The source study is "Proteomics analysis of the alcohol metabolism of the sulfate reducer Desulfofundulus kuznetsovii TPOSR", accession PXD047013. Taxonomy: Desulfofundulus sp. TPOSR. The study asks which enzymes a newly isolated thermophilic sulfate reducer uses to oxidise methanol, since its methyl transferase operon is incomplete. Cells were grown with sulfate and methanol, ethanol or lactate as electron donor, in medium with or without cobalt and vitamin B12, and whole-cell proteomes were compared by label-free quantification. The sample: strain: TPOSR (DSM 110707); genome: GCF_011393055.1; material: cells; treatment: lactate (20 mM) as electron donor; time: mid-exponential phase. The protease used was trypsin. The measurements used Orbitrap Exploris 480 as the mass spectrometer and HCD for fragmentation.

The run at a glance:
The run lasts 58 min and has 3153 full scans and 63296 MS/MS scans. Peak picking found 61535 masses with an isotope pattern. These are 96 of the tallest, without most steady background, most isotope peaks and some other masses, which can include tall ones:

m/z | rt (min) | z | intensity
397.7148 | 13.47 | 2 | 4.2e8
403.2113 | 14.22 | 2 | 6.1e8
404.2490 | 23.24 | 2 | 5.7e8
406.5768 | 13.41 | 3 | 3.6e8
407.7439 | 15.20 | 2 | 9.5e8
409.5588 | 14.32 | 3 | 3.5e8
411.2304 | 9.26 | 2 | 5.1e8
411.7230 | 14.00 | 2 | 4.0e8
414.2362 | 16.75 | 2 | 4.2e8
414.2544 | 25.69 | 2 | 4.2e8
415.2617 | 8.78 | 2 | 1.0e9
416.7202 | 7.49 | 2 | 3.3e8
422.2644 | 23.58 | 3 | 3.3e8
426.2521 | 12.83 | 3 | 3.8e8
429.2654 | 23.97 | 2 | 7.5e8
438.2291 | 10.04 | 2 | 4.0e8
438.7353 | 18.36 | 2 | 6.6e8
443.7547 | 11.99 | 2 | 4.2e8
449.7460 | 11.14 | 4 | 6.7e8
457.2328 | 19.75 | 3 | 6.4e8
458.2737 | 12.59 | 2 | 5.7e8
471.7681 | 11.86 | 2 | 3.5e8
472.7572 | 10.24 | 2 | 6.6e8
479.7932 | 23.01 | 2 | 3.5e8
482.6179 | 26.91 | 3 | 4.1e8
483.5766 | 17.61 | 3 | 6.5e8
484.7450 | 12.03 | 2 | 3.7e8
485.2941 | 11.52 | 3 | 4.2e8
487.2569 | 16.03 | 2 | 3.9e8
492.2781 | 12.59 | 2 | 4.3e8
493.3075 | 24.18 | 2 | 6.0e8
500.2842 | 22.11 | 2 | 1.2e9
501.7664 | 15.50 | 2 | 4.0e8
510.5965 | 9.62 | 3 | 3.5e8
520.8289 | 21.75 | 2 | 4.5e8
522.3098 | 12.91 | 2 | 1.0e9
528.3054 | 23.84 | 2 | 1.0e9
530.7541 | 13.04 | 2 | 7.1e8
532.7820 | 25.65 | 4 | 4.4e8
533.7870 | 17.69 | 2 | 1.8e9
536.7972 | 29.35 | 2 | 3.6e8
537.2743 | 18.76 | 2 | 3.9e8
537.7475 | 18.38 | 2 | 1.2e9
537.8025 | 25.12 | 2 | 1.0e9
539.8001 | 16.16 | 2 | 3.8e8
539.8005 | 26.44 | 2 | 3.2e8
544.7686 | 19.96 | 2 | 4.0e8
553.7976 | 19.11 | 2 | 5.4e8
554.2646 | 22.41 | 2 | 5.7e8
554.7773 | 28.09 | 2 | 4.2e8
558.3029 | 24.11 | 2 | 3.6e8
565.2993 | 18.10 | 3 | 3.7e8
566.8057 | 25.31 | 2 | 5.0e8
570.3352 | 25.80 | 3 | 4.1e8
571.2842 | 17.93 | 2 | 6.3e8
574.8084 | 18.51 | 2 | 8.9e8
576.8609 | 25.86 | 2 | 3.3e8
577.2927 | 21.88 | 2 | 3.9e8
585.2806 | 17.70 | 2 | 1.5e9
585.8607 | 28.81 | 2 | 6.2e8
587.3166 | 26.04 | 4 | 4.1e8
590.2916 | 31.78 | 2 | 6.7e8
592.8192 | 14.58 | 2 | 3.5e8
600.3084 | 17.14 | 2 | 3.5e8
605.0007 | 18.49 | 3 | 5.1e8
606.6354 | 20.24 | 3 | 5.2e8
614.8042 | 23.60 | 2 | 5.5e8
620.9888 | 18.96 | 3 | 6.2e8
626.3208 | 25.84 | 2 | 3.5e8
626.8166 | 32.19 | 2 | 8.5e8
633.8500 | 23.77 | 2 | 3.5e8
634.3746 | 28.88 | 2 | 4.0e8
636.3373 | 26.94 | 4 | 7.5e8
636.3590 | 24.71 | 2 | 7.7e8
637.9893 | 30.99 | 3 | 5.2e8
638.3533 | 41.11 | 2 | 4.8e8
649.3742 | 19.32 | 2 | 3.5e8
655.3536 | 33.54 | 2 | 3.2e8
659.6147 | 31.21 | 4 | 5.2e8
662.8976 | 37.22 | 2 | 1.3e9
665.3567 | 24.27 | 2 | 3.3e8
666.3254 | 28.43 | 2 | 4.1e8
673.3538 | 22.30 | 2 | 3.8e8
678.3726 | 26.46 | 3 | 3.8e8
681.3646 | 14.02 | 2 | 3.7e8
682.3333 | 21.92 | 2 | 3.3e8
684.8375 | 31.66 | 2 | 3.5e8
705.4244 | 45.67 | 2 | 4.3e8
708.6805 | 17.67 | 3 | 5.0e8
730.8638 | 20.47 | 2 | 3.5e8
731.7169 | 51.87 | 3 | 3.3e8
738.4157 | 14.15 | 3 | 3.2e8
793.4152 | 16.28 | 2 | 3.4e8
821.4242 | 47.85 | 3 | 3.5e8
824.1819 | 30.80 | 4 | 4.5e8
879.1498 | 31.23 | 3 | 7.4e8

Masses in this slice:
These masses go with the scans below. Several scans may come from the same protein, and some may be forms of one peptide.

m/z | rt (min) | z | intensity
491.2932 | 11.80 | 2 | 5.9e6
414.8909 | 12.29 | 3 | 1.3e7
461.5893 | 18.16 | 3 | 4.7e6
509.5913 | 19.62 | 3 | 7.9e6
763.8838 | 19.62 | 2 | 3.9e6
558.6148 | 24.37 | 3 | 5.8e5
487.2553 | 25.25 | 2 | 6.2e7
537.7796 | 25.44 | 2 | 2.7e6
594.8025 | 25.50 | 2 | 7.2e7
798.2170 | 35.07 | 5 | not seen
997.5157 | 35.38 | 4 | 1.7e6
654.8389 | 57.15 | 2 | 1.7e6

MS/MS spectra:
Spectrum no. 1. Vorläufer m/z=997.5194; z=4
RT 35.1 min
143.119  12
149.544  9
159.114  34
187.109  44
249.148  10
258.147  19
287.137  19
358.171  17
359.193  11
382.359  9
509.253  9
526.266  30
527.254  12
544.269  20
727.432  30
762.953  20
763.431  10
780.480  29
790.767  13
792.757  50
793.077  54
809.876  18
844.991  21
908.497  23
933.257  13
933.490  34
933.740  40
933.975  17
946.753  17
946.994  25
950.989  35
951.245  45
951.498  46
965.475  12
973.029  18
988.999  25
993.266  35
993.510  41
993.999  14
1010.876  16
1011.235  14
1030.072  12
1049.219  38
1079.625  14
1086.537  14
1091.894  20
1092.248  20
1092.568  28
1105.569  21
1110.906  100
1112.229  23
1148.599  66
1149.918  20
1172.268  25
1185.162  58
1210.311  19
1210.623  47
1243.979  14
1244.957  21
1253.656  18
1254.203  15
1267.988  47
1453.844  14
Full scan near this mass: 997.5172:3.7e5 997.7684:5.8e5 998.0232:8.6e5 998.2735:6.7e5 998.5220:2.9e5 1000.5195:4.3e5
Best match: SVATNALGEDYMKTHPDVLEQYAPYGLTK(+14.02)PIPANLR, 35% or anything else, 65%
Protein: Adenylylsulfate reductase subunit A (SAMN02745219_03058, A0A1M6L506, Desulfofundulus thermosubterraneus), if the peptide is right
Fragment annotation:
159.114: a2
187.109: b2
258.147: b3
287.137: int ATN
358.171: int ATNA
359.193: b4
526.266: b6-18
527.254: b6-17
544.269: b6
727.432: y13^2
762.953: y14^2
763.431: y7-17
780.480: y7
809.876: b15^2
908.497: y16^2
950.989: y34^4
951.245: y34^4 M+1
951.498: y34^4 M+2
965.475: b18^2
973.029: y17^2
993.266: precursor-17^4
993.510: precursor-17^4 M+1
1086.537: b20^2
1091.894: y28^3
1110.906: y29^3
1148.599: y30^3
1172.268: b32^3
1185.162: y21^2
1210.311: y32^3
1243.979: y33^3
1253.656: y22^2
1453.844: y13

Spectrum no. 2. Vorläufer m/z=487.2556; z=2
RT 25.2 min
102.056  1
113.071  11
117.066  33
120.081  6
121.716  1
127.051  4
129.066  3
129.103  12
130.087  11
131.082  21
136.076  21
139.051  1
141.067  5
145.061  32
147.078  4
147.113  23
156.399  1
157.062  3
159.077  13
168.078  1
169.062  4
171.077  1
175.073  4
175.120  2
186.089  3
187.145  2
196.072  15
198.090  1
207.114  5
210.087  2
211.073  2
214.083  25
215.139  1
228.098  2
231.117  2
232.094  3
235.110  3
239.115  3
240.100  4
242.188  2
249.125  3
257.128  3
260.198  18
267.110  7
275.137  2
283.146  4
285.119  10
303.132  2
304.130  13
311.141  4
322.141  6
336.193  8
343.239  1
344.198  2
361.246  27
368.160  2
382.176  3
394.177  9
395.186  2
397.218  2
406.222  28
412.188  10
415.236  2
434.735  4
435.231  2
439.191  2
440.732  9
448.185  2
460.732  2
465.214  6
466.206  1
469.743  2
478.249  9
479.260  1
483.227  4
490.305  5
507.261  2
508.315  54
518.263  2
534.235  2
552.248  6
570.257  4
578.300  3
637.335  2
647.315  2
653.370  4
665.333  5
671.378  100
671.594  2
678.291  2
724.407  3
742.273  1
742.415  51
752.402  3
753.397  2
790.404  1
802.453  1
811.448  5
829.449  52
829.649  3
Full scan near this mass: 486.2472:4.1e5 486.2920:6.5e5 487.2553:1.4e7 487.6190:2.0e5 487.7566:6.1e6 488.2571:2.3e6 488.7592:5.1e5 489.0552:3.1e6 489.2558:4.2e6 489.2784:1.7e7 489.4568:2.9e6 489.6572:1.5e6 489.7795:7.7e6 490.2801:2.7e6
Best match: GSSAYFTLK, 99%
Protein: Adenylylsulfate reductase subunit A (SAMN02745219_03058, A0A1M6L506, Desulfofundulus thermosubterraneus)
Fragment annotation:
117.066: a2
120.081: imm(F)
127.051: b2-18
129.103: y1-18
130.087: y1-17
131.082: int SA-28
136.076: imm(Y)
141.067: int SA-18
145.061: b2
147.078: int SS-28
147.113: y1
157.062: int SS-18
159.077: int SA
175.073: int SS
187.145: int TL-28
207.114: int AY-28
214.083: b3-18
215.139: int TL
232.094: b3
235.110: int AY
242.188: y2-18
249.125: int FT
260.198: y2
275.137: a4
283.146: int YF-28
285.119: b4-18
303.132: b4
304.130: int SAY-18
311.141: int YF
322.141: int SAY
336.193: y5^2
343.239: y3-18
361.246: y3
382.176: int AYF
394.177: int YFT-18
406.222: y7-18^2
412.188: int YFT
448.185: b5-18
478.249: precursor-18^2
483.227: int AYFT
490.305: y4-18
508.315: y4
653.370: y5-18
671.378: y5
724.407: y6-18
742.415: y6
829.449: y7

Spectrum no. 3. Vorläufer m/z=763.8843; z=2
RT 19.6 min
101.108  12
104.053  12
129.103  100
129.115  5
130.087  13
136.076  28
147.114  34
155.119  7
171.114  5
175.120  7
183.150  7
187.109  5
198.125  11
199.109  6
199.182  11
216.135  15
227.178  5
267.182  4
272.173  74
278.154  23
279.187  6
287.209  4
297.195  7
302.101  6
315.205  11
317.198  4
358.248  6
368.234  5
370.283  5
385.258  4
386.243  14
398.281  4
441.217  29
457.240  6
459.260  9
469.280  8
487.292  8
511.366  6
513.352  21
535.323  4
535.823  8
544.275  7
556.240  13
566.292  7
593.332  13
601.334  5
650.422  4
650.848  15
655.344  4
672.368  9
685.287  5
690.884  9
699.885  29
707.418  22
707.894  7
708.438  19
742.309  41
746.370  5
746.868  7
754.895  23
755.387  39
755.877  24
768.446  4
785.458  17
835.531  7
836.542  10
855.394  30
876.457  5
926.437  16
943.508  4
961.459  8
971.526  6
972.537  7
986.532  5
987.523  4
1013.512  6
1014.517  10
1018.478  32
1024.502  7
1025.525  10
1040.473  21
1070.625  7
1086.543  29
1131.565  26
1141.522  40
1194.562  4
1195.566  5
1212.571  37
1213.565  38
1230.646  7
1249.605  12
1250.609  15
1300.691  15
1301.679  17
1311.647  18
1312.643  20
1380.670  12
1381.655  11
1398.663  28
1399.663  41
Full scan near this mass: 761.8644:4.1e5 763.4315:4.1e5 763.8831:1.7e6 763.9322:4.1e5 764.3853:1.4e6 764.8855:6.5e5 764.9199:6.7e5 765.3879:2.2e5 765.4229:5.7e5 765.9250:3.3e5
Best match: KSVATNALGEDYMK, 99%
Protein: Adenylylsulfate reductase subunit A (SAMN02745219_03058, A0A1M6L506, Desulfofundulus thermosubterraneus)
Fragment annotation:
101.108: a1
104.053: imm(M)
129.103: y1-18
130.087: y1-17
136.076: imm(Y)
147.114: y1
171.114: int VA
187.109: int SV
198.125: b2-18
199.109: b2-17
216.135: b2
278.154: y2
287.209: a3
297.195: b3-18
302.101: int GED
315.205: b3
358.248: a4
368.234: b4-18
386.243: b4
441.217: y3
469.280: b5-18
487.292: b5
556.240: y4
601.334: b6
655.344: b7-17
672.368: b7
685.287: y5
742.309: y6
785.458: b8
855.394: y7
926.437: y8
971.526: b10
972.537: b10 M+1
1040.473: y9
1086.543: b11
1141.522: y10
1194.562: y11-18
1195.566: y11-18 M+1
1212.571: y11
1213.565: y11 M+1
1249.605: b12
1250.609: b12 M+1
1311.647: y12
1312.643: y12 M+1
1380.670: b13
1381.655: y13-17
1398.663: y13
1399.663: y13 M+1

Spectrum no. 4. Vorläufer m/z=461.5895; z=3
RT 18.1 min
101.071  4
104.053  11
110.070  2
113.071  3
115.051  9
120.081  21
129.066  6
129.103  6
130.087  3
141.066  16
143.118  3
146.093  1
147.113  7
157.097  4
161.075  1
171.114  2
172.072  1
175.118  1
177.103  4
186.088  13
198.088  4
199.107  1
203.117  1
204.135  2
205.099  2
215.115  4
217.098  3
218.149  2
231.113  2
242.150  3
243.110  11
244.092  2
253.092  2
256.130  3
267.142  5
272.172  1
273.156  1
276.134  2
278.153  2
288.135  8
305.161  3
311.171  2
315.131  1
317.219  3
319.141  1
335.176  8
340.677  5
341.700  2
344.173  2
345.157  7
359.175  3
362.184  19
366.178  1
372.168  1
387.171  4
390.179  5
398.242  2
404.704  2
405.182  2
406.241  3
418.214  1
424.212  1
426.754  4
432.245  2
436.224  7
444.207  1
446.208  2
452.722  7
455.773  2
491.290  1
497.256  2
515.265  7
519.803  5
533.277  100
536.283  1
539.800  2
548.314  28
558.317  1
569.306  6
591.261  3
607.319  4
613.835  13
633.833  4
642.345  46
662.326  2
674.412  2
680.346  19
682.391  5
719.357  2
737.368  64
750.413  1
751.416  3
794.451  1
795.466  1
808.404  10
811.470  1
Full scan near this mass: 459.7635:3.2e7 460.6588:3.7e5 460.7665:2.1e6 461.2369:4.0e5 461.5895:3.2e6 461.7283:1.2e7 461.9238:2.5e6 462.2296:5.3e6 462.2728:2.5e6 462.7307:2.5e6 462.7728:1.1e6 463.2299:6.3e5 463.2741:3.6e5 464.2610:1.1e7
Best match: VGMGGAVHVFRPR, 99%
Protein: Adenylylsulfate reductase subunit A (SAMN02745219_03058, A0A1M6L506, Desulfofundulus thermosubterraneus)
Fragment annotation:
104.053: imm(M)
110.070: imm(H)
120.081: imm(F)
129.103: a2
157.097: b2
175.118: y1
186.088: int GGA
272.172: y2
288.135: b3
345.157: b4
404.704: b9^2
406.241: y6^2
455.773: y7^2
491.290: y8^2
519.803: y9^2
539.800: y10-17^2
548.314: y10^2
558.317: y4-17
613.835: y11^2
633.833: y12-17^2
642.345: y12^2
674.412: y5
794.451: y6-17
808.404: b9
811.470: y6

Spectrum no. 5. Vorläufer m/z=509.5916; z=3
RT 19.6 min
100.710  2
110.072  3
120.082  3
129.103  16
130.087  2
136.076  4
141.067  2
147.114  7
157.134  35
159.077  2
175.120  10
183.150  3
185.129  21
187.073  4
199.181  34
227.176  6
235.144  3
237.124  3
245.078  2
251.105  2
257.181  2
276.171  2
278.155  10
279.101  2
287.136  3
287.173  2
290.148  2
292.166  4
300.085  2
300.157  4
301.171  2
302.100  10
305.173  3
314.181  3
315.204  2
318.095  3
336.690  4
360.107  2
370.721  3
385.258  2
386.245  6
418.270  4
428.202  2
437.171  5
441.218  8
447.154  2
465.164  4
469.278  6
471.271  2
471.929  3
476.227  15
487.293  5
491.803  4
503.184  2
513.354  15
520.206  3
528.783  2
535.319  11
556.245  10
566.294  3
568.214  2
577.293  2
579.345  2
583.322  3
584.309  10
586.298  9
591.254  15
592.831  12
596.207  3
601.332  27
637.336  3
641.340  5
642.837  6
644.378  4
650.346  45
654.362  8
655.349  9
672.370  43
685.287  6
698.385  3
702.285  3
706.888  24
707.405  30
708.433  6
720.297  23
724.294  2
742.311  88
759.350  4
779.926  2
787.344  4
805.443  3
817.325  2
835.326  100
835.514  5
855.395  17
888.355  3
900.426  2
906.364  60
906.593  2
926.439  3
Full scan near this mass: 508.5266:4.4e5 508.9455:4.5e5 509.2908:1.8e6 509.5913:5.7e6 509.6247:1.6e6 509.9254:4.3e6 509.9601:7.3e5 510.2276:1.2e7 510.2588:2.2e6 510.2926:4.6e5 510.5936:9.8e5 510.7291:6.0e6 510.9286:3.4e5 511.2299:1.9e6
The same neutral mass as scan 3, at another charge and at about the same time. Shared peaks include scan 3's y1, y2, y3, y4, y5, y6, y7 and y8.
Best match: KSVATNALGEDYMK, 99%
Protein: Adenylylsulfate reductase subunit A (SAMN02745219_03058, A0A1M6L506, Desulfofundulus thermosubterraneus)
Fragment annotation:
129.103: y1-18
130.087: y1-17
136.076: imm(Y)
147.114: y1
235.144: b5-18^2
278.155: y2
287.136: int ATN
292.166: b6-18^2
300.157: int LGE
301.171: b6^2
302.100: int GED
315.204: b3
336.690: b7^2
386.245: b4
428.202: y7^2
441.218: y3
465.164: int GEDY
469.278: b5-18
487.293: b5
556.245: y4
583.322: b6-18
584.309: b6-17
601.332: b6
644.378: a7
654.362: b7-18
655.349: b7-17
672.370: b7
685.287: y5
724.294: y6-18
742.311: y6
855.395: y7
926.439: y8

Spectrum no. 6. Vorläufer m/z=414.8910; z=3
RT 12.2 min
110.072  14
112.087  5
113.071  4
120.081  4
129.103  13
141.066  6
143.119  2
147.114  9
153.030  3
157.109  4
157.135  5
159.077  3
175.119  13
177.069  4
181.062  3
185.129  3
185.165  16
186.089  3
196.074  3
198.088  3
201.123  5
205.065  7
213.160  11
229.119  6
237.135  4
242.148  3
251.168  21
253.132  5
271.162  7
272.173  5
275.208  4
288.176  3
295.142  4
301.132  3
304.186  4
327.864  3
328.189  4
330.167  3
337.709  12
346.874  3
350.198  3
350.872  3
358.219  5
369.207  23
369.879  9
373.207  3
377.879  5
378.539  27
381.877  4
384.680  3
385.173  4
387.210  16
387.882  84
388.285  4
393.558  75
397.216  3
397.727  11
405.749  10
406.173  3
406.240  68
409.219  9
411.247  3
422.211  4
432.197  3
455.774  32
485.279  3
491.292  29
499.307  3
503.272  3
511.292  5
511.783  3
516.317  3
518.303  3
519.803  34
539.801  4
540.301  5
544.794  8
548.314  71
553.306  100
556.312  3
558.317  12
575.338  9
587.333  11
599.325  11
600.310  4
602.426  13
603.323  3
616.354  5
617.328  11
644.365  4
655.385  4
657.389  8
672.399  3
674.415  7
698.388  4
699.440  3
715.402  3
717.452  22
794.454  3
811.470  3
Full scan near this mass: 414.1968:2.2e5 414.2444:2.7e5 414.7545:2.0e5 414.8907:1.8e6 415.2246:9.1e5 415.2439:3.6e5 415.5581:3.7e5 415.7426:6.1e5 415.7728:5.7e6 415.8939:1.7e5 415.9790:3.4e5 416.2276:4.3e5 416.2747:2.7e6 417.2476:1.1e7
Relative to scan 4, this peptide measures about 140.10 Da lighter. Shared peaks include scan 4's y2, y5, y6, y6^2, y7^2, y8^2, y9^2 and y10^2. Shifted by that mass: scan 4's b4 to 205.065 (b2 here).
Best match: M(+15.99)GGAVHVFRPR, 99%
Protein: Adenylylsulfate reductase subunit A (SAMN02745219_03058, A0A1M6L506, Desulfofundulus thermosubterraneus)
Fragment annotation:
110.072: imm(H)
112.087: imm(R-17)
120.081: imm(F)
141.066: b2-64
157.109: y1-18
175.119: y1
177.069: a2
186.089: int GGA
198.088: b3-64
205.065: b2
272.173: y2
288.176: y4^2
327.864: y8^3
337.709: y5^2
346.874: y9^3
393.558: precursor-64^3
397.727: y6-17^2
406.240: y6^2
409.219: precursor-17^3
411.247: y3-17
432.197: b5
455.774: y7^2
491.292: y8^2
511.292: y9-17^2
519.803: y9^2
539.801: y10-17^2
540.301: y10-17^2 M+1
548.314: y10^2
558.317: y4-17
575.338: y4
657.389: y5-17
674.415: y5
811.470: y6

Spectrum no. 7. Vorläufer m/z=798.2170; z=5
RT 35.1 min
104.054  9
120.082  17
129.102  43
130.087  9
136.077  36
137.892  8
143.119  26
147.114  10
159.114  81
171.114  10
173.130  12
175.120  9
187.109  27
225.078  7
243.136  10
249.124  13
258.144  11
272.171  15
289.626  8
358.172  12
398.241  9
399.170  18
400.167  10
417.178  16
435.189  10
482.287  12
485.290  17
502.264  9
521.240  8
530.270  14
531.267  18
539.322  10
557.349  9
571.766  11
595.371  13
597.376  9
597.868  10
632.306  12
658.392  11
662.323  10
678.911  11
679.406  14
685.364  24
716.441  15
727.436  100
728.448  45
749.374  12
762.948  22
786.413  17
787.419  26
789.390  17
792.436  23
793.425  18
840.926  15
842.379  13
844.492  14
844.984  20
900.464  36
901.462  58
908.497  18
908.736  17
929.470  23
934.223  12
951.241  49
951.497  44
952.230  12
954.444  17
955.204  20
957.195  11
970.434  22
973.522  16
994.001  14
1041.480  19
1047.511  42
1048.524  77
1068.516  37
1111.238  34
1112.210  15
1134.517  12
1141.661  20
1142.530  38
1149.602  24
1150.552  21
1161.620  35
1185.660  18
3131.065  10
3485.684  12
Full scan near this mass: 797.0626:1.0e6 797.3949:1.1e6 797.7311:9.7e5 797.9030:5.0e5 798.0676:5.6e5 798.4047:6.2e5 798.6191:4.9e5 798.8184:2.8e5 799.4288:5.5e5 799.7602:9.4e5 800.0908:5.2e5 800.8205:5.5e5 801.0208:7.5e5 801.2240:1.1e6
Best match: SVATNALGEDYMKTHPDVLEQYAPYGLTK(+14.02)PIPANLR, 35% or anything else, 65%
Protein: Adenylylsulfate reductase subunit A (SAMN02745219_03058, A0A1M6L506, Desulfofundulus thermosubterraneus), if the peptide is right
Fragment annotation:
104.054: imm(M)
136.077: imm(Y)
159.114: a2
175.120: y1
187.109: b2
258.144: b3
358.172: int ATNA
485.290: y13^3
597.376: y11^2
678.911: y12^2
727.436: y13^2
762.948: y14^2
844.492: y15^2
908.497: y16^2
1150.552: b21^2

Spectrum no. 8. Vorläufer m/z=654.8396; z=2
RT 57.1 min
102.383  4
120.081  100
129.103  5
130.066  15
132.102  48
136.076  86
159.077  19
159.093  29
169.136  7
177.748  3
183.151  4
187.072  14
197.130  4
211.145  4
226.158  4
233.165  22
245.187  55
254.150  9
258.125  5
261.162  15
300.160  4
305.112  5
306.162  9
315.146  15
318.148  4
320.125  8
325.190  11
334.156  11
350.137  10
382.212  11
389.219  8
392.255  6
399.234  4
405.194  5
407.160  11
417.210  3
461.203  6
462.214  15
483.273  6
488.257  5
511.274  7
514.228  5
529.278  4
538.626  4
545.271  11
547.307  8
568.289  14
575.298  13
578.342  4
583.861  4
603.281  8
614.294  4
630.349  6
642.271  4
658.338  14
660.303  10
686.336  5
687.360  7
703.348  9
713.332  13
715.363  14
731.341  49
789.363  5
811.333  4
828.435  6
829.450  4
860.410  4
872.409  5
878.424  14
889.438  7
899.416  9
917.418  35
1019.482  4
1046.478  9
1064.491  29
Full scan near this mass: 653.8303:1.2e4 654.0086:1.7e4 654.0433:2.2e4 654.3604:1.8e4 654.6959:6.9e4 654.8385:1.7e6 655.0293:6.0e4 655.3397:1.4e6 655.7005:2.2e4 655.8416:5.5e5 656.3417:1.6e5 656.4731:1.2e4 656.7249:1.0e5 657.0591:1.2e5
Best match: DAYGPVGAWFLL, 99%
Protein: Adenylylsulfate reductase subunit A (SAMN02745219_03058, A0A1M6L506, Desulfofundulus thermosubterraneus)
Fragment annotation:
120.081: imm(F)
132.102: y1
136.076: imm(Y)
159.077: a2
159.093: imm(W)
169.136: int PV-28
187.072: b2
197.130: int PV
233.165: int FL-28
245.187: y2
254.150: int GPV
258.125: int AW
261.162: int FL
306.162: int WF-28
315.146: int GAW
318.148: int YGP
325.190: int PVGA
334.156: int WF
350.137: b3
392.255: y3
405.194: int AWF
407.160: b4
462.214: int GAWF
578.342: y4
603.281: b6
658.338: int PVGAWF
660.303: b7
703.348: a8
713.332: b8-18
731.341: b8
899.416: b9-18
917.418: b9
1046.478: b10-18
1064.491: b10

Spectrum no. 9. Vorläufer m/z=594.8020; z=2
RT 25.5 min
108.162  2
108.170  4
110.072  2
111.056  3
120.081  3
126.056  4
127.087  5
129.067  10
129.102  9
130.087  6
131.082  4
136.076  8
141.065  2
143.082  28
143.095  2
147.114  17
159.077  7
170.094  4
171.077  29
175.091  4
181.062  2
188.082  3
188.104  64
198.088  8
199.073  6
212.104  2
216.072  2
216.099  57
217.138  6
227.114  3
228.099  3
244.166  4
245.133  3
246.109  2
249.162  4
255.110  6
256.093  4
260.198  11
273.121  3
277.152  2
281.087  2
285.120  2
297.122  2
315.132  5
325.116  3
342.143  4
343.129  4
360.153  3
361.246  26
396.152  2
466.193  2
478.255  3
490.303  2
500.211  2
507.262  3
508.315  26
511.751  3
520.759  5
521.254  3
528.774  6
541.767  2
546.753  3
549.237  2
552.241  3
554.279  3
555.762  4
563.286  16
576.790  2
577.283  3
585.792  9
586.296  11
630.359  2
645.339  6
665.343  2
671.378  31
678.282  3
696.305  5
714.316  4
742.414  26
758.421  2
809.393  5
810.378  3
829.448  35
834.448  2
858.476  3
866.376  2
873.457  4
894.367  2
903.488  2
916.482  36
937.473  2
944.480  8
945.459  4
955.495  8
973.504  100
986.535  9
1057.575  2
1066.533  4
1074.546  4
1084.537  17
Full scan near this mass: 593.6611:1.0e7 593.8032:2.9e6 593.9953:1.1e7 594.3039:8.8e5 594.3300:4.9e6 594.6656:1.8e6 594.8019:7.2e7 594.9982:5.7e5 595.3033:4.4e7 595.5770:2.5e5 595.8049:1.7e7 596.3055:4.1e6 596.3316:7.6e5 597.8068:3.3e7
Compared with scan 2, the neutral mass is about 215.09 Da heavier. Shared peaks include scan 2's y1, y2, y3, y4, y5, y6 and y7. Moved by the same mass: that scan's b2 to 360.153 (b4 here).
Best match: NTGSSAYFTLK, 99%
Protein: Adenylylsulfate reductase subunit A (SAMN02745219_03058, A0A1M6L506, Desulfofundulus thermosubterraneus)
Fragment annotation:
120.081: imm(F)
129.102: y1-18
130.087: y1-17
131.082: int TG-28
136.076: imm(Y)
141.065: int TG-18
147.114: y1
159.077: int TG
188.104: a2
198.088: b2-18
199.073: b2-17
216.099: b2
228.099: int TGS-18
246.109: int TGS
255.110: b3-18
256.093: b3-17
260.198: y2
273.121: b3
342.143: b4-18
343.129: b4-17
360.153: b4
361.246: y3
478.255: y9-18^2
490.303: y4-18
500.211: b6-18
508.315: y4
528.774: y10-18^2
585.792: precursor-18^2
586.296: precursor-18^2 M+1
671.378: y5
742.414: y6
829.448: y7
916.482: y8
955.495: y9-18
973.504: y9
1074.546: y10

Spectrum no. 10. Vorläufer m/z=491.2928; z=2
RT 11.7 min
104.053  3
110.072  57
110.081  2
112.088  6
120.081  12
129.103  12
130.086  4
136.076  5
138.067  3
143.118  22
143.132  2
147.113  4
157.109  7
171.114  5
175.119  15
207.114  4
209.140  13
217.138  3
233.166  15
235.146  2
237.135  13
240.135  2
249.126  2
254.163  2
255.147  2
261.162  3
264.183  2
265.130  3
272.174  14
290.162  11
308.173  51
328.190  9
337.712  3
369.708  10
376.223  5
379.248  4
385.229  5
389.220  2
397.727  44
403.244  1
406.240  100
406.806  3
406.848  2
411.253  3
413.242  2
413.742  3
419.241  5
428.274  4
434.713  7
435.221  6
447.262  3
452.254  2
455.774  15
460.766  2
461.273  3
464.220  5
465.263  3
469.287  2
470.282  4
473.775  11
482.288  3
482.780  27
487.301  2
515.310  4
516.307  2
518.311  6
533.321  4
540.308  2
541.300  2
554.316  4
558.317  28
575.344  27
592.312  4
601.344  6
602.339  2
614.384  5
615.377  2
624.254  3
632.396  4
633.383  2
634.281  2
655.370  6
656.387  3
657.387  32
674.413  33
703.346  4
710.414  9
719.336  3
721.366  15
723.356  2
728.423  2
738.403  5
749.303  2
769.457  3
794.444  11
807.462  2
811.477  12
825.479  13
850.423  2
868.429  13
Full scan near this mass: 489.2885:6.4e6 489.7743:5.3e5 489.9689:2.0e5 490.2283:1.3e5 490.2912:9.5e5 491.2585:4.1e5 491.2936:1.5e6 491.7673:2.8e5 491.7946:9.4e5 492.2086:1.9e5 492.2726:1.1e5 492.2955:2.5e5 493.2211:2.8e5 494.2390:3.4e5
Relative to scan 4, the neutral mass is about 401.18 Da lighter. Recurring here: scan 4's y1, y2, y5, y6, y6^2 and y7^2.
Best match: AVHVFRPR, 99%
Protein: Adenylylsulfate reductase subunit A (SAMN02745219_03058, A0A1M6L506, Desulfofundulus thermosubterraneus)
Fragment annotation:
110.072: imm(H)
112.088: imm(R-17)
120.081: imm(F)
143.118: a2
157.109: y1-18
171.114: b2
175.119: y1
209.140: int VH-28
237.135: int VH
254.163: y2-18
255.147: y2-17
272.174: y2
290.162: b3-18
308.173: b3
337.712: y5^2
397.727: y6-17^2
403.244: int VFR
406.240: y6^2
411.253: y3-17
428.274: y3
447.262: y7-17^2
455.774: y7^2
482.288: precursor-18^2
482.780: precursor-17^2
540.308: int HVFR
554.316: b5
558.317: y4-17
575.344: y4
657.387: y5-17
674.413: y5
710.414: b6
794.444: y6-17
807.462: b7
811.477: y6

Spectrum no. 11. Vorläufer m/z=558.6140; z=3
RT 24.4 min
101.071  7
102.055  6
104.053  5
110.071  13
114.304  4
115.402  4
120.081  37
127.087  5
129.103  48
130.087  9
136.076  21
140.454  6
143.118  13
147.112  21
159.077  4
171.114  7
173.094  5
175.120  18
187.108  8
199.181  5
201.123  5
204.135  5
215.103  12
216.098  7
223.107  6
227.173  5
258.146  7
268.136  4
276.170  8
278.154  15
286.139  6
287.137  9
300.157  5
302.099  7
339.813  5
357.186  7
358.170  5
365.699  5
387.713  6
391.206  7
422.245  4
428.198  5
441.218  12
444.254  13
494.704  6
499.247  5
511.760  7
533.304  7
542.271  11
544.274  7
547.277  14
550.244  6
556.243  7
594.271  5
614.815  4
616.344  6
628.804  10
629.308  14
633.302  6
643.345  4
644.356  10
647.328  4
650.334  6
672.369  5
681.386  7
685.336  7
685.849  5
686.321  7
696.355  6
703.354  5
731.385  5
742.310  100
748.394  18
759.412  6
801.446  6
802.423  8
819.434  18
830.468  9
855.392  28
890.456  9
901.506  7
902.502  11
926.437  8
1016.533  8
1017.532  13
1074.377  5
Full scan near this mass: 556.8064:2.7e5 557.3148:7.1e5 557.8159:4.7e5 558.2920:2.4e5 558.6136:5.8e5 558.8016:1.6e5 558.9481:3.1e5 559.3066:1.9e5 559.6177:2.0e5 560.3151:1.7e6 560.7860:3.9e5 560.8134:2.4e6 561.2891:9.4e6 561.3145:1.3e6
Against scan 3, this peptide measures about 147.07 Da heavier. Shared peaks include that scan's y1, y2, y3, y4, y6, y7 and y8. Moved by the same mass: that scan's b4 to 533.304 (b5 here), b6 to 748.394 (b7 here), b7 to 819.434 (b8 here).
Best match: FKSVATNALGEDYMK, 99%
Protein: Adenylylsulfate reductase subunit A (SAMN02745219_03058, A0A1M6L506, Desulfofundulus thermosubterraneus)
Fragment annotation:
102.055: imm(E)
104.053: imm(M)
120.081: imm(F)
129.103: y1-18
130.087: y1-17
136.076: imm(Y)
143.118: int VA-28
147.112: y1
171.114: int VA
187.108: int SV
216.098: int TN
258.146: int SVA
276.170: b2
278.154: y2
300.157: int LGE
302.099: int GED
358.170: int ATNA
365.699: b7-18^2
428.198: y7^2
441.218: y3
444.254: b4-18
533.304: b5
556.243: y4
616.344: b6-18
731.385: b7-17
742.310: y6
748.394: b7
802.423: b8-17
819.434: b8
855.392: y7
926.437: y8

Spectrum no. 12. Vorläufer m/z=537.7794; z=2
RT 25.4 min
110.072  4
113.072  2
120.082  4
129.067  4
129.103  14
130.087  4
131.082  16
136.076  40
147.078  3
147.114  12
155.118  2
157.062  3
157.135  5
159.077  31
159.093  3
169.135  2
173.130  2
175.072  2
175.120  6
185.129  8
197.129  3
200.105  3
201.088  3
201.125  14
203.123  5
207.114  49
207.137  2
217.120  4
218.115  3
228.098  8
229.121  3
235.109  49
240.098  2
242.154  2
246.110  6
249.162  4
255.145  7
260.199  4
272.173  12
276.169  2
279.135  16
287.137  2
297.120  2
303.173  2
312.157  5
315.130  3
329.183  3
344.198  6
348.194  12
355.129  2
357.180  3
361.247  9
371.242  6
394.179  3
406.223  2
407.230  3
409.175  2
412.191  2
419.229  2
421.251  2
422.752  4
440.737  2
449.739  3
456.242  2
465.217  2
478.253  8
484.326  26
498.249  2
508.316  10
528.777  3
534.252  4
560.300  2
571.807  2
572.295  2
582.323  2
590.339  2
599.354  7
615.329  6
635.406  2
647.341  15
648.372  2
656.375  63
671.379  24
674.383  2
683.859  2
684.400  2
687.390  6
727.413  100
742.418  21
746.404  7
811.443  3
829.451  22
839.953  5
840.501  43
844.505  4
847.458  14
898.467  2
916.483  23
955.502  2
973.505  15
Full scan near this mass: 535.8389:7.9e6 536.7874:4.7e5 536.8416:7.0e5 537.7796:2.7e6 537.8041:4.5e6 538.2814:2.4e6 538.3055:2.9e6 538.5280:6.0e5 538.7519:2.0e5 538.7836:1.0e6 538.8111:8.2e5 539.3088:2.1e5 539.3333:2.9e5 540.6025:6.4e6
Relative to scan 2, the neutral mass is about 101.05 Da heavier. Recurring here: that scan's y1, y2, y3, y4, y5, y6 and y7. Shifted by that mass: scan 2's b2 to 246.110 (b3 here).
Best match: TGSSAYFTLK, 99%
Protein: Adenylylsulfate reductase subunit A (SAMN02745219_03058, A0A1M6L506, Desulfofundulus thermosubterraneus)
Fragment annotation:
120.082: imm(F)
129.103: y1-18
130.087: y1-17
131.082: a2
136.076: imm(Y)
147.114: y1
159.077: b2
218.115: a3
228.098: b3-18
246.110: b3
260.199: y2
315.130: b4-18
361.247: y3
394.179: int YFT-18
406.223: y7-18^2
409.175: int SSAY
412.191: int YFT
449.739: y8-18^2
478.253: y9-18^2
508.316: y4
528.777: precursor-18^2
671.379: y5
742.418: y6
811.443: y7-18
829.451: y7
898.467: y8-18
916.483: y8
955.502: y9-18
973.505: y9

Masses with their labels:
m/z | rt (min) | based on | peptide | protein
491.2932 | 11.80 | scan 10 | AVHVFRPR | Adenylylsulfate reductase subunit A (A0A1M6L506)
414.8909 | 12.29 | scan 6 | M(+15.99)GGAVHVFRPR | Adenylylsulfate reductase subunit A (A0A1M6L506)
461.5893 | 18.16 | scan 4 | VGMGGAVHVFRPR | Adenylylsulfate reductase subunit A (A0A1M6L506)
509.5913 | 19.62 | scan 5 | KSVATNALGEDYMK | Adenylylsulfate reductase subunit A (A0A1M6L506)
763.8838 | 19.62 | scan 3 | KSVATNALGEDYMK | Adenylylsulfate reductase subunit A (A0A1M6L506)
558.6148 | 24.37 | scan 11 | FKSVATNALGEDYMK | Adenylylsulfate reductase subunit A (A0A1M6L506)
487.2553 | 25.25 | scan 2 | GSSAYFTLK | Adenylylsulfate reductase subunit A (A0A1M6L506)
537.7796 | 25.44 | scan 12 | TGSSAYFTLK | Adenylylsulfate reductase subunit A (A0A1M6L506)
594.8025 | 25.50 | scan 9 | NTGSSAYFTLK | Adenylylsulfate reductase subunit A (A0A1M6L506)
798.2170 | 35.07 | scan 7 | SVATNALGEDYMKTHPDVLEQYAPYGLTK(+14.02)PIPANLR (only a guess) | Adenylylsulfate reductase subunit A (A0A1M6L506), if the peptide is right
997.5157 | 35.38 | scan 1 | SVATNALGEDYMKTHPDVLEQYAPYGLTK(+14.02)PIPANLR (only a guess) | Adenylylsulfate reductase subunit A (A0A1M6L506), if the peptide is right
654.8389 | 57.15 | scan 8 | DAYGPVGAWFLL | Adenylylsulfate reductase subunit A (A0A1M6L506)

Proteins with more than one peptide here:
- Scans 2, 3, 4, 5, 6, 8, 9, 10, 11 and 12: 9 peptides of Adenylylsulfate reductase subunit A (SAMN02745219_03058, A0A1M6L506, Desulfofundulus thermosubterraneus). These scans cover residues 197-209, 224-234 and 253-279 of its 627 residues. Scans 1 and 7 may belong here too.